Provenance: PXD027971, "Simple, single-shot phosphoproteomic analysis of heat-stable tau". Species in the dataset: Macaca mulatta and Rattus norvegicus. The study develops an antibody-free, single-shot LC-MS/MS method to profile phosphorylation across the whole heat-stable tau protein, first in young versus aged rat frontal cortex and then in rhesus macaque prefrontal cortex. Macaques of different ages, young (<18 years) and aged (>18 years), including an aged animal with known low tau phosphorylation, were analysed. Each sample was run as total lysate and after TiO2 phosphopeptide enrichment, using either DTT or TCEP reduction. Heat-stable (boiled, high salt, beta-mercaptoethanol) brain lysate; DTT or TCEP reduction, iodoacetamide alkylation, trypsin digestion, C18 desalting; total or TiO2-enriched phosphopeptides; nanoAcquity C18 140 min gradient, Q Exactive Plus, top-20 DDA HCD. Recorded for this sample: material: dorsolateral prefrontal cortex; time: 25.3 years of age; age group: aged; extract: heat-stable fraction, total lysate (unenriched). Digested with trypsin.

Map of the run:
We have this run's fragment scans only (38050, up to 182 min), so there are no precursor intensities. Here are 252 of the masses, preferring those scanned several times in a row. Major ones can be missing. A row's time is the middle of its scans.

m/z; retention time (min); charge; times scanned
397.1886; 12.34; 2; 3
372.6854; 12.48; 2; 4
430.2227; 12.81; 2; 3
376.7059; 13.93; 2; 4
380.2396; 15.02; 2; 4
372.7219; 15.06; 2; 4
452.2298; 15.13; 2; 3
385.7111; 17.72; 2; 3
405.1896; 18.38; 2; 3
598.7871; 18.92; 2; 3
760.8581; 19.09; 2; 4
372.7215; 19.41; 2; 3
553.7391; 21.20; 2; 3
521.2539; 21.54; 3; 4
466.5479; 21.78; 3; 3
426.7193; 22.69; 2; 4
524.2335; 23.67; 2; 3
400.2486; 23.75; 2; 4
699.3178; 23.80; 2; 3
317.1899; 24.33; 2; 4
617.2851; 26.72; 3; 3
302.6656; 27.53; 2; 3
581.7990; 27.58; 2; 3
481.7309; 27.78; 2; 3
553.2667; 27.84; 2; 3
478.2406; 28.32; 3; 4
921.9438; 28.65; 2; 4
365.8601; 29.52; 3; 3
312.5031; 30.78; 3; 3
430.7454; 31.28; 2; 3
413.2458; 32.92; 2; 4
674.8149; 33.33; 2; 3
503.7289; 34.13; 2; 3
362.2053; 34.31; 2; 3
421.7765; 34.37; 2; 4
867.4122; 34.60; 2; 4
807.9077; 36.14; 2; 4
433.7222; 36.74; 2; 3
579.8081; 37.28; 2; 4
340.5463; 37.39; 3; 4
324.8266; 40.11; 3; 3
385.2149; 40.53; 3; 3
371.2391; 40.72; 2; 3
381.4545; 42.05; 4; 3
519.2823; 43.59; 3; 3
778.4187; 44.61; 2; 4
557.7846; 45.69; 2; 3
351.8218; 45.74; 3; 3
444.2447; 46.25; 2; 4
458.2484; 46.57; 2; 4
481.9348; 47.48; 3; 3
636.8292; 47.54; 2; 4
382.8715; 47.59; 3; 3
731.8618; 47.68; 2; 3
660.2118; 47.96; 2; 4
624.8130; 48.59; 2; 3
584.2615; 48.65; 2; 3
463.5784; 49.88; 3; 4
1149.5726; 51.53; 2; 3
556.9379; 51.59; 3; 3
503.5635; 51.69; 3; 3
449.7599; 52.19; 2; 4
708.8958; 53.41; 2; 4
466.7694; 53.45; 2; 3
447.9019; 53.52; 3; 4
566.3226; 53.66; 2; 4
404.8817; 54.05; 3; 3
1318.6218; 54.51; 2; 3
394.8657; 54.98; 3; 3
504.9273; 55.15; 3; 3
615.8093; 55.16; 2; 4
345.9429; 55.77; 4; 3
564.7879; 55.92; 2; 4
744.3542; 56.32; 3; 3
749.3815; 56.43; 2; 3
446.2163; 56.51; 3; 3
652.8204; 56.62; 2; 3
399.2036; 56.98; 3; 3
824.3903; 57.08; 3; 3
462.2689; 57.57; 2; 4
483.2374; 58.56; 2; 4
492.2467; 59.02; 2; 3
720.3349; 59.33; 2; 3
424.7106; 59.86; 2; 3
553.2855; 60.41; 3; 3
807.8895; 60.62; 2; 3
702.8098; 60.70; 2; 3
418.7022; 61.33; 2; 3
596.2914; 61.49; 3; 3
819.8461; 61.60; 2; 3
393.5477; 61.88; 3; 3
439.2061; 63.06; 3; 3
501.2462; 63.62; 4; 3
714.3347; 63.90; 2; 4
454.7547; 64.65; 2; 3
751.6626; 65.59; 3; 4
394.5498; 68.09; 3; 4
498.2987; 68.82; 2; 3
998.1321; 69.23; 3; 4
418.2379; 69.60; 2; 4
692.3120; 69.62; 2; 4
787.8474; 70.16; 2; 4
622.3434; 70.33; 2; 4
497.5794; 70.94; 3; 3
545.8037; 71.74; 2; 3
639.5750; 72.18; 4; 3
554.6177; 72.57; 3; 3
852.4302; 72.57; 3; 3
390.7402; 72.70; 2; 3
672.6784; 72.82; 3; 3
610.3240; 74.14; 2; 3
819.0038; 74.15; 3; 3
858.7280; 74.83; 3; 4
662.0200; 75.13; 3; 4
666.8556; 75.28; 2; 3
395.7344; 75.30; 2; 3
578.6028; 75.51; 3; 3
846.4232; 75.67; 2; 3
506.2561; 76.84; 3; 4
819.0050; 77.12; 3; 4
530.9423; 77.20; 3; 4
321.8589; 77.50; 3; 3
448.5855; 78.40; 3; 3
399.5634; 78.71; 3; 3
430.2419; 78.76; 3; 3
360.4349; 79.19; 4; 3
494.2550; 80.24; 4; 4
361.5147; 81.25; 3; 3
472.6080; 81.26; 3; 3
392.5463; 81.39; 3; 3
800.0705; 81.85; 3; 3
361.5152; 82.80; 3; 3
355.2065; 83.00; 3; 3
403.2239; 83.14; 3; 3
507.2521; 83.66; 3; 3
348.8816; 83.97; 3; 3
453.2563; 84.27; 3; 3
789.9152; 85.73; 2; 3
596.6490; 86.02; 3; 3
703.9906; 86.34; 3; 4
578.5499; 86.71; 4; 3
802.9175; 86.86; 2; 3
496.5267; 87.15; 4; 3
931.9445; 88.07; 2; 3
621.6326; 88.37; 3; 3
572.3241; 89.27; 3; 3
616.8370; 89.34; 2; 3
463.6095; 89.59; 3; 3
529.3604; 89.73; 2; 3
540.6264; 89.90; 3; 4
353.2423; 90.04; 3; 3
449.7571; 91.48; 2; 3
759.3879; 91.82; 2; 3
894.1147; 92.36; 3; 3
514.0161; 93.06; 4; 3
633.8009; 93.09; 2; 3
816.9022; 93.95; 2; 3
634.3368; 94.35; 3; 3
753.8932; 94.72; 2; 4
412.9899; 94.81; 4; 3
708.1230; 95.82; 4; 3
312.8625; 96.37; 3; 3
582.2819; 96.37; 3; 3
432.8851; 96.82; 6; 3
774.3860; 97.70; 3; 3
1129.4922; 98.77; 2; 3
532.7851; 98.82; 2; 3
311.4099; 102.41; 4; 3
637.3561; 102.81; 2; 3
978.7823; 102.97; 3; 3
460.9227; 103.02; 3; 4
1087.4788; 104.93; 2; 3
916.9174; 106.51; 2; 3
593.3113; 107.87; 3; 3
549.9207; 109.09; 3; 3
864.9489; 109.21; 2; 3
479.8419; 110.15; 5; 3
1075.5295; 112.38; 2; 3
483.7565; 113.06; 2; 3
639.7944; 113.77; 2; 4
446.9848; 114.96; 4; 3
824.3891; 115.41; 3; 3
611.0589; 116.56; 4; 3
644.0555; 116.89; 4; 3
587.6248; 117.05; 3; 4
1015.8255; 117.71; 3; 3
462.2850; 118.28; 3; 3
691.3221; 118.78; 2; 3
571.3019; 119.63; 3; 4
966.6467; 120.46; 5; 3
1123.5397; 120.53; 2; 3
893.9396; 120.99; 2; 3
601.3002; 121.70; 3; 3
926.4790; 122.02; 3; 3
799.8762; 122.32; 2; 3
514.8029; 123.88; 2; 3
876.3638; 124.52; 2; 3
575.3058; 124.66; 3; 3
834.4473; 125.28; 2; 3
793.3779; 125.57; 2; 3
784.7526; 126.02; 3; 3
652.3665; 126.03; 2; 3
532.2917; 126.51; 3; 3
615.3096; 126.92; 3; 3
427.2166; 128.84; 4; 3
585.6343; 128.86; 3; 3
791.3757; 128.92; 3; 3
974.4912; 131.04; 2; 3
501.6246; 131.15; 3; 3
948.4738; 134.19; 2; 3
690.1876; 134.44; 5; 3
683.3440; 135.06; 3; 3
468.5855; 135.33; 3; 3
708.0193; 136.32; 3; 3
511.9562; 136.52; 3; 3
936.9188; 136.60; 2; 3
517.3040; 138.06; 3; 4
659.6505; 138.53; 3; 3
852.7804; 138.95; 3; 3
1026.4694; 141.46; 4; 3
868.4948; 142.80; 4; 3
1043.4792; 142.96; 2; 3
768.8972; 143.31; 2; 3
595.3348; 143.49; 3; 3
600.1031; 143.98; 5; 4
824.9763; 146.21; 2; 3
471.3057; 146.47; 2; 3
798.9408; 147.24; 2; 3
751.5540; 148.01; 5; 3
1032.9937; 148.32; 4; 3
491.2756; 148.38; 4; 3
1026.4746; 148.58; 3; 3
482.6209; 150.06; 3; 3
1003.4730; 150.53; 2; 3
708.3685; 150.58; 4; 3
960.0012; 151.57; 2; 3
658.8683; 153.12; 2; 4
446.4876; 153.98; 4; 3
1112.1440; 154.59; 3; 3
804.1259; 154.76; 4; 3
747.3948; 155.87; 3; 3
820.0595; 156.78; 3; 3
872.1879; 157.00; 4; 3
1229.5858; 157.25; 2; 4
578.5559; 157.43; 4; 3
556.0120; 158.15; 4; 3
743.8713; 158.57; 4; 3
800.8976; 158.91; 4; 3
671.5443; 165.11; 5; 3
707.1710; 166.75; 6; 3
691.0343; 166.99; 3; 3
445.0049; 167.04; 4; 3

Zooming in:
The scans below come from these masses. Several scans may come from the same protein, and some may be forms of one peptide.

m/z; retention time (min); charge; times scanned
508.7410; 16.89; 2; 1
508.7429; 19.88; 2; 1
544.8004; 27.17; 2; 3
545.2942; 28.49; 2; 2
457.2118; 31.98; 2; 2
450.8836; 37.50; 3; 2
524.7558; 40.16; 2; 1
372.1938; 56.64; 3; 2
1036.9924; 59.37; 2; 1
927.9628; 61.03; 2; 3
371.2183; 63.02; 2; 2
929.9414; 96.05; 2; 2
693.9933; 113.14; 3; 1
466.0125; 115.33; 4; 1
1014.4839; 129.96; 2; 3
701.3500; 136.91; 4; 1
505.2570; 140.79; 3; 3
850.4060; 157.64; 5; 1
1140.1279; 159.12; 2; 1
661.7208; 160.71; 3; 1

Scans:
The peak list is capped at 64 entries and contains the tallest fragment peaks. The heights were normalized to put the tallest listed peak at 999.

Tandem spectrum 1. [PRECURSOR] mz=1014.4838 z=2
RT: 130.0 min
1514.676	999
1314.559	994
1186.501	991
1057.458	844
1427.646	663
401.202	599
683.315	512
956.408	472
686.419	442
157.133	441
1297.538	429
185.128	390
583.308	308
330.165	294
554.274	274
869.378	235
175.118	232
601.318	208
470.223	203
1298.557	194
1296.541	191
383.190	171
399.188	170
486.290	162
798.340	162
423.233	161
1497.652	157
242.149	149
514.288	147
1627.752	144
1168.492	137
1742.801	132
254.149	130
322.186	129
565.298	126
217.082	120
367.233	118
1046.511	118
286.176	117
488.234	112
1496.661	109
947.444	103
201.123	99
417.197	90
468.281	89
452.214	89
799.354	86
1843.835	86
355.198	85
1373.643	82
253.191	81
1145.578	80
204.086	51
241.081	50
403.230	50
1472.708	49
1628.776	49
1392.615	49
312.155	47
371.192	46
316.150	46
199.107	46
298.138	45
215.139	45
Assignment: AITDLSLQETSADEMTFR
Probability correct: 99%
Source protein: Ermin (ERMN, A0A1D5Q5I2)
Peak annotations: y1 = 175.118, y2 = 322.186, y3 = 423.233, y4 = 554.274, y5 = 683.315, y6 = 798.340, y7 = 869.378, y8 = 956.408, y9 = 1057.458, y10 = 1186.501, y11 = 1314.559, y12 = 1427.646, y13 = 1514.676, y14 = 1627.752, y15 = 1742.801, y16 = 1843.835, b2 = 185.128, b3 = 286.176, b4 = 401.202, b5 = 514.288, b6 = 601.318, y10-18 = 1168.492, y11-18 = 1296.541, y11-17 = 1297.538, y13-18 = 1496.661, y13-17 = 1497.652, b4-18 = 383.190, b6-18 = 583.308, a2 = 157.133, a5 = 486.290, LS internal = 201.123, IT internal = 215.139, TD internal = 217.082, LQ internal = 242.149, DLS-18 internal = 298.138, ITD-18 internal = 312.155, DLS internal = 316.150, ITD internal = 330.165, LQE internal = 371.192, TDLS internal = 417.197

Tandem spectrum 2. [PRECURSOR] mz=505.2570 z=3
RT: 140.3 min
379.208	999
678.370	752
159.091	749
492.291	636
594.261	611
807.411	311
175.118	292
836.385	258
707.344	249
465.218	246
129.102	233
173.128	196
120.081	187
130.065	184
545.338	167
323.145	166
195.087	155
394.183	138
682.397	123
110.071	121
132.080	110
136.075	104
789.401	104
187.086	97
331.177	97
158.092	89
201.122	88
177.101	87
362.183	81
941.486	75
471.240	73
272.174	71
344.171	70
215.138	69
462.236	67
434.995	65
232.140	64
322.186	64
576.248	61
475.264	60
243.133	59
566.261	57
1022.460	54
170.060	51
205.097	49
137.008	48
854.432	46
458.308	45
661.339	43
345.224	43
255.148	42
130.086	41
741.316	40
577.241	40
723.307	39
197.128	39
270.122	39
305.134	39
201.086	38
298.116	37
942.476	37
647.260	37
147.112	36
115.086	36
Assignment: GHQAAEIEWLGFR
Probability correct: 99%
Source protein: Ermin (ERMN, A0A1D5Q5I2)
Peak annotations: y1 = 175.118, y2 = 322.186, y3 = 379.208, y4 = 492.291, y5 = 678.370, y6 = 807.411, b2 = 195.087, b3 = 323.145, b4 = 394.183, b5 = 465.218, b6 = 594.261, b7 = 707.344, b8 = 836.385, b9 = 1022.460, y1-17 = 158.092, y3-17 = 362.183, y4-17 = 475.264, y5-17 = 661.339, y5-17^2 = 331.177, y6-18 = 789.401, b3-18 = 305.134, b6-18 = 576.248, GF-28 internal = 177.101, AE internal = 201.086, GF internal = 205.097, EI-28 internal = 215.138, EI internal = 243.133, imm H = 110.071, imm F = 120.081, imm W = 159.091

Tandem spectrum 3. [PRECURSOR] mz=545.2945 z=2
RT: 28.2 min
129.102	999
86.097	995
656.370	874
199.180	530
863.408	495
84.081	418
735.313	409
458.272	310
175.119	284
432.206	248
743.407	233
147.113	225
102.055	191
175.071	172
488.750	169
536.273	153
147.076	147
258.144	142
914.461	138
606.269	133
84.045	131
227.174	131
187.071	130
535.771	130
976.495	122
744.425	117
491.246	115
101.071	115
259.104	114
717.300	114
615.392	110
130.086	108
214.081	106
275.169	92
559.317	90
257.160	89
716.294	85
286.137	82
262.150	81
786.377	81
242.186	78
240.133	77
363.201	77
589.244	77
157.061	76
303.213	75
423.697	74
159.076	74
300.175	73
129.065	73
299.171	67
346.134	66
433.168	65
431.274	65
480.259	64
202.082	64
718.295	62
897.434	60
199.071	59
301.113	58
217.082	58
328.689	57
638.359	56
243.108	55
Assignment: ILKEN[+0.9840]SEQK
Probability correct: 98%
Source protein: Ermin (ERMN, A0A1D5Q5I2)
Peak annotations: y1 = 147.113, y2 = 275.169, y4 = 491.246, y5 = 606.269, y6 = 735.313, y7 = 863.408, y7^2 = 432.206, y8 = 976.495, y8^2 = 488.750, b2 = 227.174, b5^2 = 300.175, y1-18 = 129.102, y1-17 = 130.086, y2-18 = 257.160, y2-17 = 258.144, y5-17 = 589.244, y6-18 = 717.300, y6-17 = 718.295, y7-17^2 = 423.697, a2 = 199.180, imm E-18 = 84.045, imm K-17 = 84.081, imm L/I = 86.097, imm Q = 101.071, imm E = 102.055

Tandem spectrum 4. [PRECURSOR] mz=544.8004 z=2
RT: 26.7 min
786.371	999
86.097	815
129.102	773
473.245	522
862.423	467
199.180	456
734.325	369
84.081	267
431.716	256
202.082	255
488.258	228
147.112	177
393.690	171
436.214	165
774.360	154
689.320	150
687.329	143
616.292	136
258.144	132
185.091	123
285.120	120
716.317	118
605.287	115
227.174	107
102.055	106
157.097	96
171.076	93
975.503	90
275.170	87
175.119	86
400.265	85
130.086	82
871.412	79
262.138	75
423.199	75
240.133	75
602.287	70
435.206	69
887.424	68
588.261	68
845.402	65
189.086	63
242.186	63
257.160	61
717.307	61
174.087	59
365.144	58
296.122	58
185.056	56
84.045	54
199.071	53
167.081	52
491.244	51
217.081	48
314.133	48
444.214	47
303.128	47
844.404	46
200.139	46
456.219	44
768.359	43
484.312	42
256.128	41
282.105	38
Against scan 3, the neutral mass is about 0.99 Da lighter. The peaks in common include scan 3's b2, y1, y2 and y4. Moved by the same mass, divided by the ion's charge: that scan's y5 to 605.287, y6 to 734.325, y7 to 862.423, y7^2 to 431.716, y8 to 975.503.
Assignment: ILKENSEQK
Probability correct: 99%
Source protein: Ermin (ERMN, A0A1D5Q5I2)
Peak annotations: y1 = 147.112, y2 = 275.170, y4 = 491.244, y5 = 605.287, y6 = 734.325, y7 = 862.423, y7^2 = 431.716, y8 = 975.503, y8^2 = 488.258, b2 = 227.174, b4 = 484.312, y1-18 = 129.102, y1-17 = 130.086, y2-18 = 257.160, y2-17 = 258.144, y5-17 = 588.261, y6-18 = 716.317, y6-17 = 717.307, y7-17 = 845.402, y7-17^2 = 423.199, a2 = 199.180, SE-28 internal = 189.086, SE-18 internal = 199.071, SE internal = 217.081, LK internal = 242.186, imm E-18 = 84.045, imm K-17 = 84.081, imm L/I = 86.097, imm E = 102.055
Likely interfering peptide: NSTPSEPGSGR (2+), giving y1 = 175.119, b2 = 202.082, b3 = 303.128, y5 = 473.245, y6 = 602.287, y7 = 689.320, y8 = 786.371, y9 = 887.424

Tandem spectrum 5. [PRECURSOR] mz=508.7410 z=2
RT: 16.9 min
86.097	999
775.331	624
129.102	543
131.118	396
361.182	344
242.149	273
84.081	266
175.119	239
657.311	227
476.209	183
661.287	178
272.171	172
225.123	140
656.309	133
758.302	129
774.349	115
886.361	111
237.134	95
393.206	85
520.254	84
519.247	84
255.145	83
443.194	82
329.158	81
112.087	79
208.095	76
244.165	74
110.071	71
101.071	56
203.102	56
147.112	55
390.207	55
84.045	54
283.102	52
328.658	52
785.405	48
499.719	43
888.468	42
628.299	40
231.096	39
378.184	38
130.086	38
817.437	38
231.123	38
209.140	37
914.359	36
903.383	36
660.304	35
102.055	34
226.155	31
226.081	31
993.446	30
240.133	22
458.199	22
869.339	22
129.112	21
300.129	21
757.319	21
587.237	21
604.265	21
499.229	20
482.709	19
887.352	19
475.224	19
Assignment: LQNGQN[+0.9840]GER
Probability correct: 98%
Source protein: Secretogranin-2 (SCG2, F6ZTY9)
Peak annotations: y1 = 175.119, y3 = 361.182, y4 = 476.209, y5 = 604.265, y6 = 661.287, y7 = 775.331, y8 = 903.383, b2 = 242.149, y4-18 = 458.199, y5-17 = 587.237, y7-18 = 757.319, y7-17 = 758.302, y8-17 = 886.361, y8-18^2 = 443.194, b2-17 = 225.123, QNG internal = 300.129, imm E-18 = 84.045, imm L/I = 86.097, imm Q = 101.071, imm E = 102.055, imm R-17 = 112.087, imm R = 129.112

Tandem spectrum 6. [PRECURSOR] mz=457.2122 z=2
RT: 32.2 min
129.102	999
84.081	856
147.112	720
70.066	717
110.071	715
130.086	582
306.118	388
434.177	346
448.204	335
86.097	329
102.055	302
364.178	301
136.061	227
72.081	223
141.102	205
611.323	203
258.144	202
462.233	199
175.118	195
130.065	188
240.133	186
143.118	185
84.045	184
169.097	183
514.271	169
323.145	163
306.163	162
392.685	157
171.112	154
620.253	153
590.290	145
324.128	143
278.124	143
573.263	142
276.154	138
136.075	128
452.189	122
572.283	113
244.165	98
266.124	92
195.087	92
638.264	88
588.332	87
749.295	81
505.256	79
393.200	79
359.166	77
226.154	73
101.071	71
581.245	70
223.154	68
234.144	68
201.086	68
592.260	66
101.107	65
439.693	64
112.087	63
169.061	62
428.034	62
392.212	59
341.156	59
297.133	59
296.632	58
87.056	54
Assignment: EGHQWEK
Probability correct: 99%
Source protein: Ermin (ERMN, A0A1D5Q5I2)
Peak annotations: y1 = 147.112, y2 = 276.154, y3 = 462.233, y4 = 590.290, y5^2 = 364.178, y6^2 = 392.685, b3 = 324.128, b4 = 452.189, b5 = 638.264, y1-18 = 129.102, y1-17 = 130.086, y2-18 = 258.144, y4-18 = 572.283, y4-17 = 573.263, b2-18 = 169.061, b3-18 = 306.118, b4-18 = 434.177, b5-18 = 620.253, b6-18 = 749.295, a1 = 102.055, p-18^2 = 448.204, GH internal = 195.087, HQ internal = 266.124, GHQ internal = 323.145, HQWE internal = 581.245, imm E-18 = 84.045, imm K-17 = 84.081, imm Q = 101.071, imm K = 101.107, imm H = 110.071

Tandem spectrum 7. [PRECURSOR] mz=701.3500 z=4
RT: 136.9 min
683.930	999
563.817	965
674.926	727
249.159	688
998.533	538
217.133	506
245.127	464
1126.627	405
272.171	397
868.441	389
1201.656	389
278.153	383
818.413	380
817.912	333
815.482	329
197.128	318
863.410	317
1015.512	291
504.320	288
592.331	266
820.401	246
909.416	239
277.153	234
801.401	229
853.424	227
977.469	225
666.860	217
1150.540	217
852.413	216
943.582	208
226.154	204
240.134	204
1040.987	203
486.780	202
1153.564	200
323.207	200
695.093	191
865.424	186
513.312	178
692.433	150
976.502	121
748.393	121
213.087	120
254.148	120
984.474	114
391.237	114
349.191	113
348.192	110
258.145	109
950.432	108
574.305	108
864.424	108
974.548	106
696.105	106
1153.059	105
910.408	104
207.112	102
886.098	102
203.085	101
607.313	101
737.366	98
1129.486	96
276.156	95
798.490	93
Assignment: FPVGPPKNDDTPNRQYLDEDLLMK
Probability correct: 99%
Source protein: Secretogranin-2 (SCG2, F6ZTY9)
Peak annotations: y2 = 278.153, y3 = 391.237, y4 = 504.320, y6 = 748.393, y7 = 863.410, y8 = 976.502, y13^2 = 817.912, y14^2 = 868.441, y19^2 = 1153.059, y20^3 = 801.401, y21^3 = 820.401, y22^3 = 853.424, b2 = 245.127, b23^3 = 886.098, b11-18 = 1150.540, a2 = 217.133, PVG internal = 254.148, PPK internal = 323.207, y13^2 13C = 818.413, y19^2 13C = 1153.564

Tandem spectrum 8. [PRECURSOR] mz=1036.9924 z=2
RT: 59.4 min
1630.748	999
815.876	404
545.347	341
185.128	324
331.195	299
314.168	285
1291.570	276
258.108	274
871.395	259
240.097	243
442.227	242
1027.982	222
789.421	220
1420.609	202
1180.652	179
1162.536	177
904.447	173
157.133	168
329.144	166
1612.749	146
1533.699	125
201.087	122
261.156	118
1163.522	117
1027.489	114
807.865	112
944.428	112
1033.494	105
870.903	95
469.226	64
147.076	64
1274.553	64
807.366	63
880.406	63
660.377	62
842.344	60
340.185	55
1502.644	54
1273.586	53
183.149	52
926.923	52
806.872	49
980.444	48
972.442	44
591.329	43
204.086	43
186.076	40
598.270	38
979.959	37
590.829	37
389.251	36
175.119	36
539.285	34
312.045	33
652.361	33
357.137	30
Assignment: IAEQPLEEEEDEDRKNK picked at isotope +1
Probability correct: 99%
Source protein: Ermin (ERMN, A0A1D5Q5I2)
Peak annotations: y2 = 261.156, y3 = 389.251, y4 = 545.347, y5 = 660.377, y6 = 789.421, y7 = 904.447, y8 = 1033.494, y9 = 1162.536, y10 = 1291.570, y11 = 1420.609, y12 = 1533.699, y13 = 1630.748, y13^2 = 815.876, y15^2 = 944.428, y16^2 = 979.959, b2 = 185.128, b3 = 314.168, b4 = 442.227, b5 = 539.285, b6 = 652.361, y10-18 = 1273.586, y10-17 = 1274.553, y13-18 = 1612.749, y13-18^2 = 806.872, y13-17^2 = 807.366, y14-18^2 = 870.903, y14-17^2 = 871.395, a2 = 157.133, p-18^2 = 1027.489, p-17^2 = 1027.982, AE internal = 201.087, EQ-18 internal = 240.097, EQ internal = 258.108, AEQ internal = 329.144, PLE internal = 340.185, PLEE internal = 469.226, PLEEE internal = 598.270, y13-17^2 13C = 807.865

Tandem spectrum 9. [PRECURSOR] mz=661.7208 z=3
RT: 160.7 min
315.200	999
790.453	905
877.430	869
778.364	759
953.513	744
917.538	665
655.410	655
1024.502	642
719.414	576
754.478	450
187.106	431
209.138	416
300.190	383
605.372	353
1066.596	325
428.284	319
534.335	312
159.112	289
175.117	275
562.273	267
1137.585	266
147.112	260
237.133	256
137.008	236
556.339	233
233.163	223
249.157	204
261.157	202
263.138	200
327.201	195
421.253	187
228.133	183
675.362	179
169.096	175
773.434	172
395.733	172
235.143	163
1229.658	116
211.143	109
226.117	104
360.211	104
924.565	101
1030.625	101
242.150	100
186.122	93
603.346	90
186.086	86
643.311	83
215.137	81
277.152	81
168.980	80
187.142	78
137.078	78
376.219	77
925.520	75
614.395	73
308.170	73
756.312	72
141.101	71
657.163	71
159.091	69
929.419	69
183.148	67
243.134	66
Assignment: HGLLLANAYIYVVQLPAK
Probability correct: 99%
Source protein: Neural cell adhesion molecule L1 (L1CAM, A0A5F8A8K1)
Peak annotations: y1 = 147.112, y3 = 315.200, y4 = 428.284, y5 = 556.339, y6 = 655.410, y7 = 754.478, y8 = 917.538, y9 = 1030.625, b3 = 308.170, b4 = 421.253, b5 = 534.335, b6 = 605.372, b7 = 719.414, b7^2 = 360.211, b8 = 790.453, b8^2 = 395.733, b9 = 953.513, b10 = 1066.596, b11 = 1229.658, a9 = 925.520, PA-28 internal = 141.101, PA internal = 169.096, LP-28 internal = 183.148, AN internal = 186.086, LP internal = 211.143, VQ internal = 228.133, YV-28 internal = 235.143, QL internal = 242.150, YI-28 internal = 249.157, YV internal = 263.138, YI internal = 277.152, VVQ internal = 327.201, IYV internal = 376.219

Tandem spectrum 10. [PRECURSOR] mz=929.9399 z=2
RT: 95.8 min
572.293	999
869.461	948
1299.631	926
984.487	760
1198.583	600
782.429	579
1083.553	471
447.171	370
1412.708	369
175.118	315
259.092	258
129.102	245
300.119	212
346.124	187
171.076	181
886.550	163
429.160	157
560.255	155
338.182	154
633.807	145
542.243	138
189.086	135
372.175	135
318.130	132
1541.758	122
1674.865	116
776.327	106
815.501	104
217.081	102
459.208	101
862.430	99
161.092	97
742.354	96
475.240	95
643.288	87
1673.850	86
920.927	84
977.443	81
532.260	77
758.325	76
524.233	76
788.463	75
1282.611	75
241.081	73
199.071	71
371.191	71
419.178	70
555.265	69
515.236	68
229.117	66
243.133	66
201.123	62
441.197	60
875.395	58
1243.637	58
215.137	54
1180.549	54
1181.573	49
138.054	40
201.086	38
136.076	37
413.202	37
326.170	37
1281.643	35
Assignment: TSEELTDVDSPLPHYR
Probability correct: 99%
Source protein: Ermin (ERMN, A0A1D5Q5I2)
Peak annotations: y1 = 175.118, y2 = 338.182, y3 = 475.240, y4 = 572.293, y6 = 782.429, y7 = 869.461, y8 = 984.487, y9 = 1083.553, y10 = 1198.583, y11 = 1299.631, y12 = 1412.708, y13 = 1541.758, b2 = 189.086, b3 = 318.130, b4 = 447.171, b5 = 560.255, b7 = 776.327, b8 = 875.395, y4-17 = 555.265, y11-17 = 1282.611, b2-18 = 171.076, b3-18 = 300.119, b4-18 = 429.160, b5-18 = 542.243, b6-18 = 643.288, b7-18 = 758.325, a2 = 161.092, a4 = 419.178, a5 = 532.260, SE-18 internal = 199.071, LT internal = 215.137, SE internal = 217.081, EE-18 internal = 241.081, EL internal = 243.133, EE internal = 259.092, SEE internal = 346.124, EEL internal = 372.175, DSPL internal = 413.202, SEEL internal = 459.208, imm Y = 136.076

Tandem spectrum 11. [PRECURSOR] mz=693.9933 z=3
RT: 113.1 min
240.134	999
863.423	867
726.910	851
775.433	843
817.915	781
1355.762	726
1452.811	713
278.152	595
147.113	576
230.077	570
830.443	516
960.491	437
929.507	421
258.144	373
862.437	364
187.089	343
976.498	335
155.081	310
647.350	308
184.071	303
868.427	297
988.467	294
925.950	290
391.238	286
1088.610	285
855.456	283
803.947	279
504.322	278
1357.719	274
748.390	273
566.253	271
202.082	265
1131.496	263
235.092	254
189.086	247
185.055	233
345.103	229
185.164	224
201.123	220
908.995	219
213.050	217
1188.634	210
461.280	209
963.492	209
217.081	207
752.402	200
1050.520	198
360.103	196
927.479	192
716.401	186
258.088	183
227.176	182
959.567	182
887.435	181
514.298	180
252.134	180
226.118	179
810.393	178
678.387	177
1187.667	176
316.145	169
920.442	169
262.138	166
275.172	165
Against scan 7, this peptide measures about 722.41 Da lighter. Recurring here: scan 7's y2, y3, y4, y6, y7, y8, y13^2 and y14^2.
Assignment: NDDTPNRQYLDEDLLMK
Probability correct: 99%
Source protein: Secretogranin-2 (SCG2, F6ZTY9)
Peak annotations: y1 = 147.113, y2 = 278.152, y3 = 391.238, y4 = 504.322, y6 = 748.390, y7 = 863.423, y8 = 976.498, y13^2 = 817.915, y14^2 = 868.427, y15^2 = 925.950, b2 = 230.077, b3 = 345.103, b2-17 = 213.050, a2 = 202.082, DED internal = 360.103
Likely interfering peptide: KPTEFIGGVTSTSQSWVQK (3+), giving y2 = 275.172, y5 = 647.350, b6 = 716.401, b8 = 830.443, y7 = 862.437, b9 = 929.507, y8 = 963.492, y9 = 1050.520

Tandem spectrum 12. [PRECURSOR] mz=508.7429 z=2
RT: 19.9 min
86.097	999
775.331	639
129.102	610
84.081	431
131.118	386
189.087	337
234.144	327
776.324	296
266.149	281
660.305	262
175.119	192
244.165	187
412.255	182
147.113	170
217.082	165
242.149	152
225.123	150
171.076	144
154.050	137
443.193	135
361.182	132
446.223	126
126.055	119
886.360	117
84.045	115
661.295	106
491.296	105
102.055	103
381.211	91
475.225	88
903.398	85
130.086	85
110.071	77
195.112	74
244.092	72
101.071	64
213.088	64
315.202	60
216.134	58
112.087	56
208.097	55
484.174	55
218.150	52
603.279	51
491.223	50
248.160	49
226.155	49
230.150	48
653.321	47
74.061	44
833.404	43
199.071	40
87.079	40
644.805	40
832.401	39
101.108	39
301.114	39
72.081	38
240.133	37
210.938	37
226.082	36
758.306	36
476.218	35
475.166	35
The same precursor as scan 5, but 3 min later. A modification may sit on another residue here, which would move the fragments between the two sites. Recurring here: that scan's b2, y1, y3, y7 and y8.
Assignment: LQN[+0.9840]GQNGER
Probability correct: 99%
Source protein: Secretogranin-2 (SCG2, F6ZTY9)
Peak annotations: y1 = 175.119, y3 = 361.182, y4 = 475.225, y5 = 603.279, y6 = 660.305, y7 = 775.331, y8 = 903.398, b2 = 242.149, y7-17 = 758.306, y8-17 = 886.360, y8-18^2 = 443.193, b2-17 = 225.123, QN[+0.9840]G internal = 301.114, imm E-18 = 84.045, imm L/I = 86.097, imm Q = 101.071, imm E = 102.055, imm R-17 = 112.087

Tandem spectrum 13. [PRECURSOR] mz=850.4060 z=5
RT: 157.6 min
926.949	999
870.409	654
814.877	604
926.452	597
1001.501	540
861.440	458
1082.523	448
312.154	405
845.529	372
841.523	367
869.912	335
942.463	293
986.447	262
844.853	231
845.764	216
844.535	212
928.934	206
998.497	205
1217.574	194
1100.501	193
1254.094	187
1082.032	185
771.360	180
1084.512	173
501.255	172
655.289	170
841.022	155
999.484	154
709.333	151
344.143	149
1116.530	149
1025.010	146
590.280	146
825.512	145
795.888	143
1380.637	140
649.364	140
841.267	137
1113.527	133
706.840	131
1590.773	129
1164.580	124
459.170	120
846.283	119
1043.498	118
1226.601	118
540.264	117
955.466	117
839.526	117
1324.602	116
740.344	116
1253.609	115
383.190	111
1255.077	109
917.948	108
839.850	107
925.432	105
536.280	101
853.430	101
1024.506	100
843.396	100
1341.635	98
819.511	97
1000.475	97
Assignment: TGEKPN[+0.9840]GSVEPERELDLPVDLDDISEADLDHPDLFQNK
Probability correct: 35%
Alternative assignments: other 65%
Source protein: Secretogranin-2 (SCG2, F6ZTY9), if the peptide is right
Peak annotations: y4 = 536.280, y5 = 649.364, y7 = 861.440, y8 = 998.497, y9 = 1113.527, y10 = 1226.601, y11 = 1341.635, y12^2 = 706.840, y13^2 = 771.360, y14^2 = 814.877, y16^2 = 928.934, y17^2 = 986.447, y19^2 = 1100.501, b16^2 = 870.409, b17^2 = 926.949, b19^2 = 1025.010, b20^2 = 1082.523, b23^2 = 1254.094, y11-17 = 1324.602, b17-18^2 = 917.948, PVD internal = 312.154, DLD internal = 344.143, DLDD internal = 459.170, PVDLD internal = 540.264, PVDLDD internal = 655.289

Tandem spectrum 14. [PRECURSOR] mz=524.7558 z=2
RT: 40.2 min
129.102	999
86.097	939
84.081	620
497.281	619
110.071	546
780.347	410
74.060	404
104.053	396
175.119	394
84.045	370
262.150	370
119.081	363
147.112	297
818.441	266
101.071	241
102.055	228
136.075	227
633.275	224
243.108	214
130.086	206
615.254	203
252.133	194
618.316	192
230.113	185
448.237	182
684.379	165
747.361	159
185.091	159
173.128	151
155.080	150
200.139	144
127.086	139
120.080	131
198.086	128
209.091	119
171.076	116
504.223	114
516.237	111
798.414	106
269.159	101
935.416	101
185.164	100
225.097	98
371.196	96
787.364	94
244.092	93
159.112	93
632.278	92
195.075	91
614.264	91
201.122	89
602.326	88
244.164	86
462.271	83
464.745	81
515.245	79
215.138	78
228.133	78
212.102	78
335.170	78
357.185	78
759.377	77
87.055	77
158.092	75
Assignment: LGMESAANQK
Probability correct: 70%
Alternative assignments: other 30%
Source protein: Secretogranin-2 (SCG2, F6ZTY9), if the peptide is right
Peak annotations: y1 = 147.112, y6 = 618.316, y7 = 747.361, y9 = 935.416, y1-18 = 129.102, y1-17 = 130.086, p-17^2 = 516.237, imm E-18 = 84.045, imm K-17 = 84.081, imm L/I = 86.097, imm N = 87.055, imm Q = 101.071, imm E = 102.055, imm M = 104.053

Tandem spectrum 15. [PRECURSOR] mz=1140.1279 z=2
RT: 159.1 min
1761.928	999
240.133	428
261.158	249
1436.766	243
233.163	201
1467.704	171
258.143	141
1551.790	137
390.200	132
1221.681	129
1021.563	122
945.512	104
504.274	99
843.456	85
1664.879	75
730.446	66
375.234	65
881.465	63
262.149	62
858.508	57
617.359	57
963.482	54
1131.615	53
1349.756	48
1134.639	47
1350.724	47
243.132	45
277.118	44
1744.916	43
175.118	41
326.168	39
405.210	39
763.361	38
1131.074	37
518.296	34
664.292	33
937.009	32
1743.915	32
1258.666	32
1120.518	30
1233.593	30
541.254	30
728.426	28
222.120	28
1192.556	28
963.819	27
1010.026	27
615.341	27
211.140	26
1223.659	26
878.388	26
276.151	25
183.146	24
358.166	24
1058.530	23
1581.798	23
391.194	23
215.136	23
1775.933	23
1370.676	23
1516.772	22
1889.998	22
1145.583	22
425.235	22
Assignment: LFEKPLDSQSIYQLIEISR
Probability correct: 90%
Source protein: Secretogranin-2 (SCG2, F6ZTY9)
Peak annotations: y1 = 175.118, y2 = 262.149, y3 = 375.234, y4 = 504.274, y5 = 617.359, y6 = 730.446, y7 = 858.508, y8 = 1021.563, y9 = 1134.639, y10 = 1221.681, y12 = 1436.766, y13 = 1551.790, y14 = 1664.879, y15 = 1761.928, y15^2 = 881.465, y16 = 1889.998, y16^2 = 945.512, y17^2 = 1010.026, b2 = 261.158, b3 = 390.200, b4 = 518.296, b5 = 615.341, b6 = 728.426, b7 = 843.456, b9 = 1058.530, b10 = 1145.583, b11 = 1258.666, b15 = 1775.933, y15-18 = 1743.915, y15-17 = 1744.916, y16-17^2 = 937.009, a2 = 233.163, p-17^2 = 1131.615, IE-28 internal = 215.136, EK-18 internal = 240.133, IE internal = 243.132, EK internal = 258.143, FE internal = 277.118, PLD internal = 326.168, FEK internal = 405.210, PLDSQ internal = 541.254

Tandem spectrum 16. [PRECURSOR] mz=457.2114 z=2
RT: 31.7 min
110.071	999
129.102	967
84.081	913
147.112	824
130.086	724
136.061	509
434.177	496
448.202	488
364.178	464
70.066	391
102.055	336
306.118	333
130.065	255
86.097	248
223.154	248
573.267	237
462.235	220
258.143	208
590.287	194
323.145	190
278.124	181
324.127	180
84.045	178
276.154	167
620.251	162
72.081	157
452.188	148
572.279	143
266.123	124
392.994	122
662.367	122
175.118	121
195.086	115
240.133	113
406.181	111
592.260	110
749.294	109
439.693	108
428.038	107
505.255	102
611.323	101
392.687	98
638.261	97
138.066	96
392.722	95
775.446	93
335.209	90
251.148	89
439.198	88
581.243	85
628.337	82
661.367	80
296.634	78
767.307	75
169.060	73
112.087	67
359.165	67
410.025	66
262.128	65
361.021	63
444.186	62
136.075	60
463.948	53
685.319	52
The same precursor as scan 6. Shared peaks include scan 6's b4, b5, y1, y2, y3, y4, y5^2 and y6^2.
Assignment: EGHQWEK
Probability correct: 99%
Source protein: Ermin (ERMN, A0A1D5Q5I2)
Peak annotations: y1 = 147.112, y2 = 276.154, y3 = 462.235, y4 = 590.287, y5^2 = 364.178, y6^2 = 392.687, b3 = 324.127, b4 = 452.188, b5 = 638.261, b6 = 767.307, y1-18 = 129.102, y1-17 = 130.086, y2-18 = 258.143, y4-18 = 572.279, y4-17 = 573.267, b2-18 = 169.060, b3-18 = 306.118, b4-18 = 434.177, b5-18 = 620.251, b6-18 = 749.294, a1 = 102.055, p-18^2 = 448.202, GH internal = 195.086, HQ internal = 266.123, GHQ internal = 323.145, QWE internal = 444.186, HQWE internal = 581.243, imm E-18 = 84.045, imm K-17 = 84.081, imm H = 110.071

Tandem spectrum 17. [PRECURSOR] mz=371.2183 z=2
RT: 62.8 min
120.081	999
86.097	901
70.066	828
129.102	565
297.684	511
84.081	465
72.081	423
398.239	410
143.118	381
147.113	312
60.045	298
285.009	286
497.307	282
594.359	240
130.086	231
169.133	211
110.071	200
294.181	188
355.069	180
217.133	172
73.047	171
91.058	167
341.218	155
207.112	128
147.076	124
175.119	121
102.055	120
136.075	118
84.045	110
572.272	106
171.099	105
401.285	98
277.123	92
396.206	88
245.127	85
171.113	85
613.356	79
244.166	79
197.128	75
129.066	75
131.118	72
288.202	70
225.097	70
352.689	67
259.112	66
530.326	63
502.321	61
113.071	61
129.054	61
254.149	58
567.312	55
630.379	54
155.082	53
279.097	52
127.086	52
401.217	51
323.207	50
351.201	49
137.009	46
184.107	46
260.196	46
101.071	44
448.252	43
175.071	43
Assignment: FPVGPPK
Probability correct: 99%
Source protein: Secretogranin-2 (SCG2, F6ZTY9)
Peak annotations: y1 = 147.113, y2 = 244.166, y3 = 341.218, y4 = 398.239, y5 = 497.307, y6 = 594.359, y6^2 = 297.684, b2 = 245.127, b4 = 401.217, y1-18 = 129.102, y1-17 = 130.086, y3-18 = 323.207, a2 = 217.133, GP-28 internal = 127.086, GP internal = 155.082, PV-28 internal = 169.133, PV internal = 197.128, PVG internal = 254.149, PVGP internal = 351.201, PVGPP internal = 448.252, imm P = 70.066, imm V = 72.081, imm K-17 = 84.081, imm F = 120.081

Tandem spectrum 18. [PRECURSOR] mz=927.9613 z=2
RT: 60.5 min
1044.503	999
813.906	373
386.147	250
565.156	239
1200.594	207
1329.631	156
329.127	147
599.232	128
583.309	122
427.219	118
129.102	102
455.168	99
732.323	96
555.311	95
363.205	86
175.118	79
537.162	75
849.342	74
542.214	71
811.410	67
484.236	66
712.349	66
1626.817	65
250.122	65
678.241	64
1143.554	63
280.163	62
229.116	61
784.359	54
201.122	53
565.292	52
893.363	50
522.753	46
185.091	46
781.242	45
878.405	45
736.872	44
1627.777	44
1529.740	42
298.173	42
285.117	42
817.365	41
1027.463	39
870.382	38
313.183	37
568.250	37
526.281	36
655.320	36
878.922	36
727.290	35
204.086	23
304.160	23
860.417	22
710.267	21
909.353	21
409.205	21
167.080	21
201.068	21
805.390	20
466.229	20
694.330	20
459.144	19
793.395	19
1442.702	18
Assignment: VEPSLEGVPSKGNQEER
Probability correct: 99%
Source protein: Ermin (ERMN, A0A1D5Q5I2)
Peak annotations: y1 = 175.118, y2 = 304.160, y6 = 732.323, y7 = 860.417, y9 = 1044.503, y9^2 = 522.753, y10 = 1143.554, y11 = 1200.594, y12 = 1329.631, y13 = 1442.702, y14 = 1529.740, y15 = 1626.817, y15^2 = 813.906, b2 = 229.116, b5 = 526.281, b6 = 655.320, b7 = 712.349, b8 = 811.410, y9-17 = 1027.463, y15-17^2 = 805.390, b7-18 = 694.330, b8-18 = 793.395, a2 = 201.122, a3 = 298.173, PS-18 internal = 167.080, PS internal = 185.091, PSK internal = 313.183, EPSL internal = 427.219, PSLEG internal = 484.236, PSLEGV internal = 583.309

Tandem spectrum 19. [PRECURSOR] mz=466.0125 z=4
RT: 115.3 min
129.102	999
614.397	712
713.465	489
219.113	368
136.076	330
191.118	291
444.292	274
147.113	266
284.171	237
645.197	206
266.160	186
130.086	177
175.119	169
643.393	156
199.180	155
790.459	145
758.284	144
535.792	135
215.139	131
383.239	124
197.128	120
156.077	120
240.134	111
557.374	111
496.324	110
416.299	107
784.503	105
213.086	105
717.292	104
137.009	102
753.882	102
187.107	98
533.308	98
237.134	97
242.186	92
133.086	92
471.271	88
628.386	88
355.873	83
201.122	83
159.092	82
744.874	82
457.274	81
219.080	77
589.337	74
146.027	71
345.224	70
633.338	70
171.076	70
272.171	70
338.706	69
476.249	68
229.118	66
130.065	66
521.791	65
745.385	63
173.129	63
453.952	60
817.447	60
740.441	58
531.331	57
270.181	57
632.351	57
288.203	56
Assignment: ILKEN[+0.9840]SEQKFFIVHK
Probability correct: 40%
Alternative assignments: ILKENSEQ[+0.9840]KFFIVHK 25%; ILKENSEQKFFIVHK picked at isotope +1 25%
Source protein: Ermin (ERMN, A0A1D5Q5I2)
Peak annotations under the best match: y1 = 147.113, y2 = 284.171, y3 = 383.239, y4 = 496.324, y5 = 643.393, y5^3 = 215.139, y6 = 790.459, y12^2 = 753.882, y1-18 = 129.102, y1-17 = 130.086, y2-18 = 266.160, y12-18^2 = 744.874, a2 = 199.180

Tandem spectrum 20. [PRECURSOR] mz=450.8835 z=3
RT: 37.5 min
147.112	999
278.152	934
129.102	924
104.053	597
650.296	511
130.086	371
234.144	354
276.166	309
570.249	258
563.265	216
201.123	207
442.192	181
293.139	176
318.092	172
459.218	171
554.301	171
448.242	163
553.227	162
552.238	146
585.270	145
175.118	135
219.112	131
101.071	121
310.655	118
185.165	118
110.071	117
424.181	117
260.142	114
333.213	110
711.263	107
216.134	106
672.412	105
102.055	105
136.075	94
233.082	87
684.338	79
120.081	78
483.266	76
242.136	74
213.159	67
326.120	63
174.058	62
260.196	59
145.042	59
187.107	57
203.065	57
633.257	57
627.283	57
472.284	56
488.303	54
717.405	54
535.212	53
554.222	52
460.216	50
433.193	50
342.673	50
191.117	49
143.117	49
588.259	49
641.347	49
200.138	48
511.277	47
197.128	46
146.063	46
Assignment: ESKDQLSDDVSK
Probability correct: 99%
Source protein: Secretogranin-2 (SCG2, F6ZTY9)
Peak annotations: y1 = 147.112, y2 = 234.144, y3 = 333.213, y4 = 448.242, y5 = 563.265, y6 = 650.296, b5 = 588.259, y1-18 = 129.102, y1-17 = 130.086, y2-18 = 216.134, b4-18 = 442.192, b5-18 = 570.249, a1 = 102.055, SDD internal = 318.092, SKDQ internal = 459.218, imm Q = 101.071

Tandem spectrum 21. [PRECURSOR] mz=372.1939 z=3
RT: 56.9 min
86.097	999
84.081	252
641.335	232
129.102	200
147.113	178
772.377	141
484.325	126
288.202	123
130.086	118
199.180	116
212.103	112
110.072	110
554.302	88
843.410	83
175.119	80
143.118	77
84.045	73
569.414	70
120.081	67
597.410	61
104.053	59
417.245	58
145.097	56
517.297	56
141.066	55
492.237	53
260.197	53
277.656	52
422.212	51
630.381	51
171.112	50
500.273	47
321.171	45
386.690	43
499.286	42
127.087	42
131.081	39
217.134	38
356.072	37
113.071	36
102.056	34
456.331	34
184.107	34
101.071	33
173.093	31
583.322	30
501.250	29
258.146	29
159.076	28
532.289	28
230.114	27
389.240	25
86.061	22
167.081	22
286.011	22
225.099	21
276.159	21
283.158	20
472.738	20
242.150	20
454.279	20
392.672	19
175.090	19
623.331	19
Assignment: LGTAMSHEIR
Probability correct: 99%
Source protein: Neural cell adhesion molecule L1 (L1CAM, A0A5F8A8K1)
Peak annotations: y1 = 175.119, y2 = 288.202, y3 = 417.245, y4 = 554.302, y4^2 = 277.656, y5 = 641.335, y5^2 = 321.171, y6 = 772.377, y6^2 = 386.690, y7 = 843.410, y7^2 = 422.212, y8^2 = 472.738, y9^2 = 501.250, b2 = 171.112, y5-18 = 623.331, y9-18^2 = 492.237, a2 = 143.118, GT-28 internal = 131.081, GT-18 internal = 141.066, TA-28 internal = 145.097, GT internal = 159.076, TA internal = 173.093, GTA-18 internal = 212.103, SH internal = 225.099, GTA internal = 230.114, imm E-18 = 84.045, imm L/I = 86.097, imm E = 102.056, imm M = 104.053, imm H = 110.072

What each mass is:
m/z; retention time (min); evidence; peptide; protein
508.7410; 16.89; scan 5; LQNGQN[+0.9840]GER; SCG2
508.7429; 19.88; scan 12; LQN[+0.9840]GQNGER; SCG2
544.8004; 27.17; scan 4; ILKENSEQK; ERMN
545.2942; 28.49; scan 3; ILKEN[+0.9840]SEQK; ERMN
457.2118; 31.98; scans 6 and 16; EGHQWEK; ERMN
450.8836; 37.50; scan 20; ESKDQLSDDVSK; SCG2
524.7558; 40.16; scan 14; LGMESAANQK (uncertain); SCG2, if the peptide is right
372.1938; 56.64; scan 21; LGTAMSHEIR; L1CAM
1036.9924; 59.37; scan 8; IAEQPLEEEEDEDRKNK picked at isotope +1; ERMN
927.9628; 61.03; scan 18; VEPSLEGVPSKGNQEER; ERMN
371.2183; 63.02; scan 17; FPVGPPK; SCG2
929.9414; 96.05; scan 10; TSEELTDVDSPLPHYR; ERMN
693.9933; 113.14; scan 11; NDDTPNRQYLDEDLLMK; SCG2
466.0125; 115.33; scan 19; ILKEN[+0.9840]SEQKFFIVHK (modification uncertain); ERMN
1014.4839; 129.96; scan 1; AITDLSLQETSADEMTFR; ERMN
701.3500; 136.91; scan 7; FPVGPPKNDDTPNRQYLDEDLLMK; SCG2
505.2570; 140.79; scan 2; GHQAAEIEWLGFR; ERMN
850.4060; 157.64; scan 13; TGEKPN[+0.9840]GSVEPERELDLPVDLDDISEADLDHPDLFQNK (only a guess); SCG2, if the peptide is right
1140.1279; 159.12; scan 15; LFEKPLDSQSIYQLIEISR; SCG2
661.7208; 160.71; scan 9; HGLLLANAYIYVVQLPAK; L1CAM

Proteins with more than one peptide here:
- Scans 1, 2, 3, 4, 6, 8, 10, 16, 18 and 19: 8 peptides of Ermin (ERMN, A0A1D5Q5I2). These scans cover residues 65-97, 114-153 and 169-198 of its 320 residues.
- Scans 5, 7, 11, 12, 15, 17 and 20: 6 peptides of Secretogranin-2 (SCG2, F6ZTY9). These scans cover residues 298-309, 326-334, 338-356 and 569-592 of its 617 residues. Scans 13 and 14 may belong here too.
- Scans 9 and 21: 2 peptides of Neural cell adhesion molecule L1 (L1CAM, A0A5F8A8K1). These scans cover residues 256-265 and 546-563 of its 1420 residues.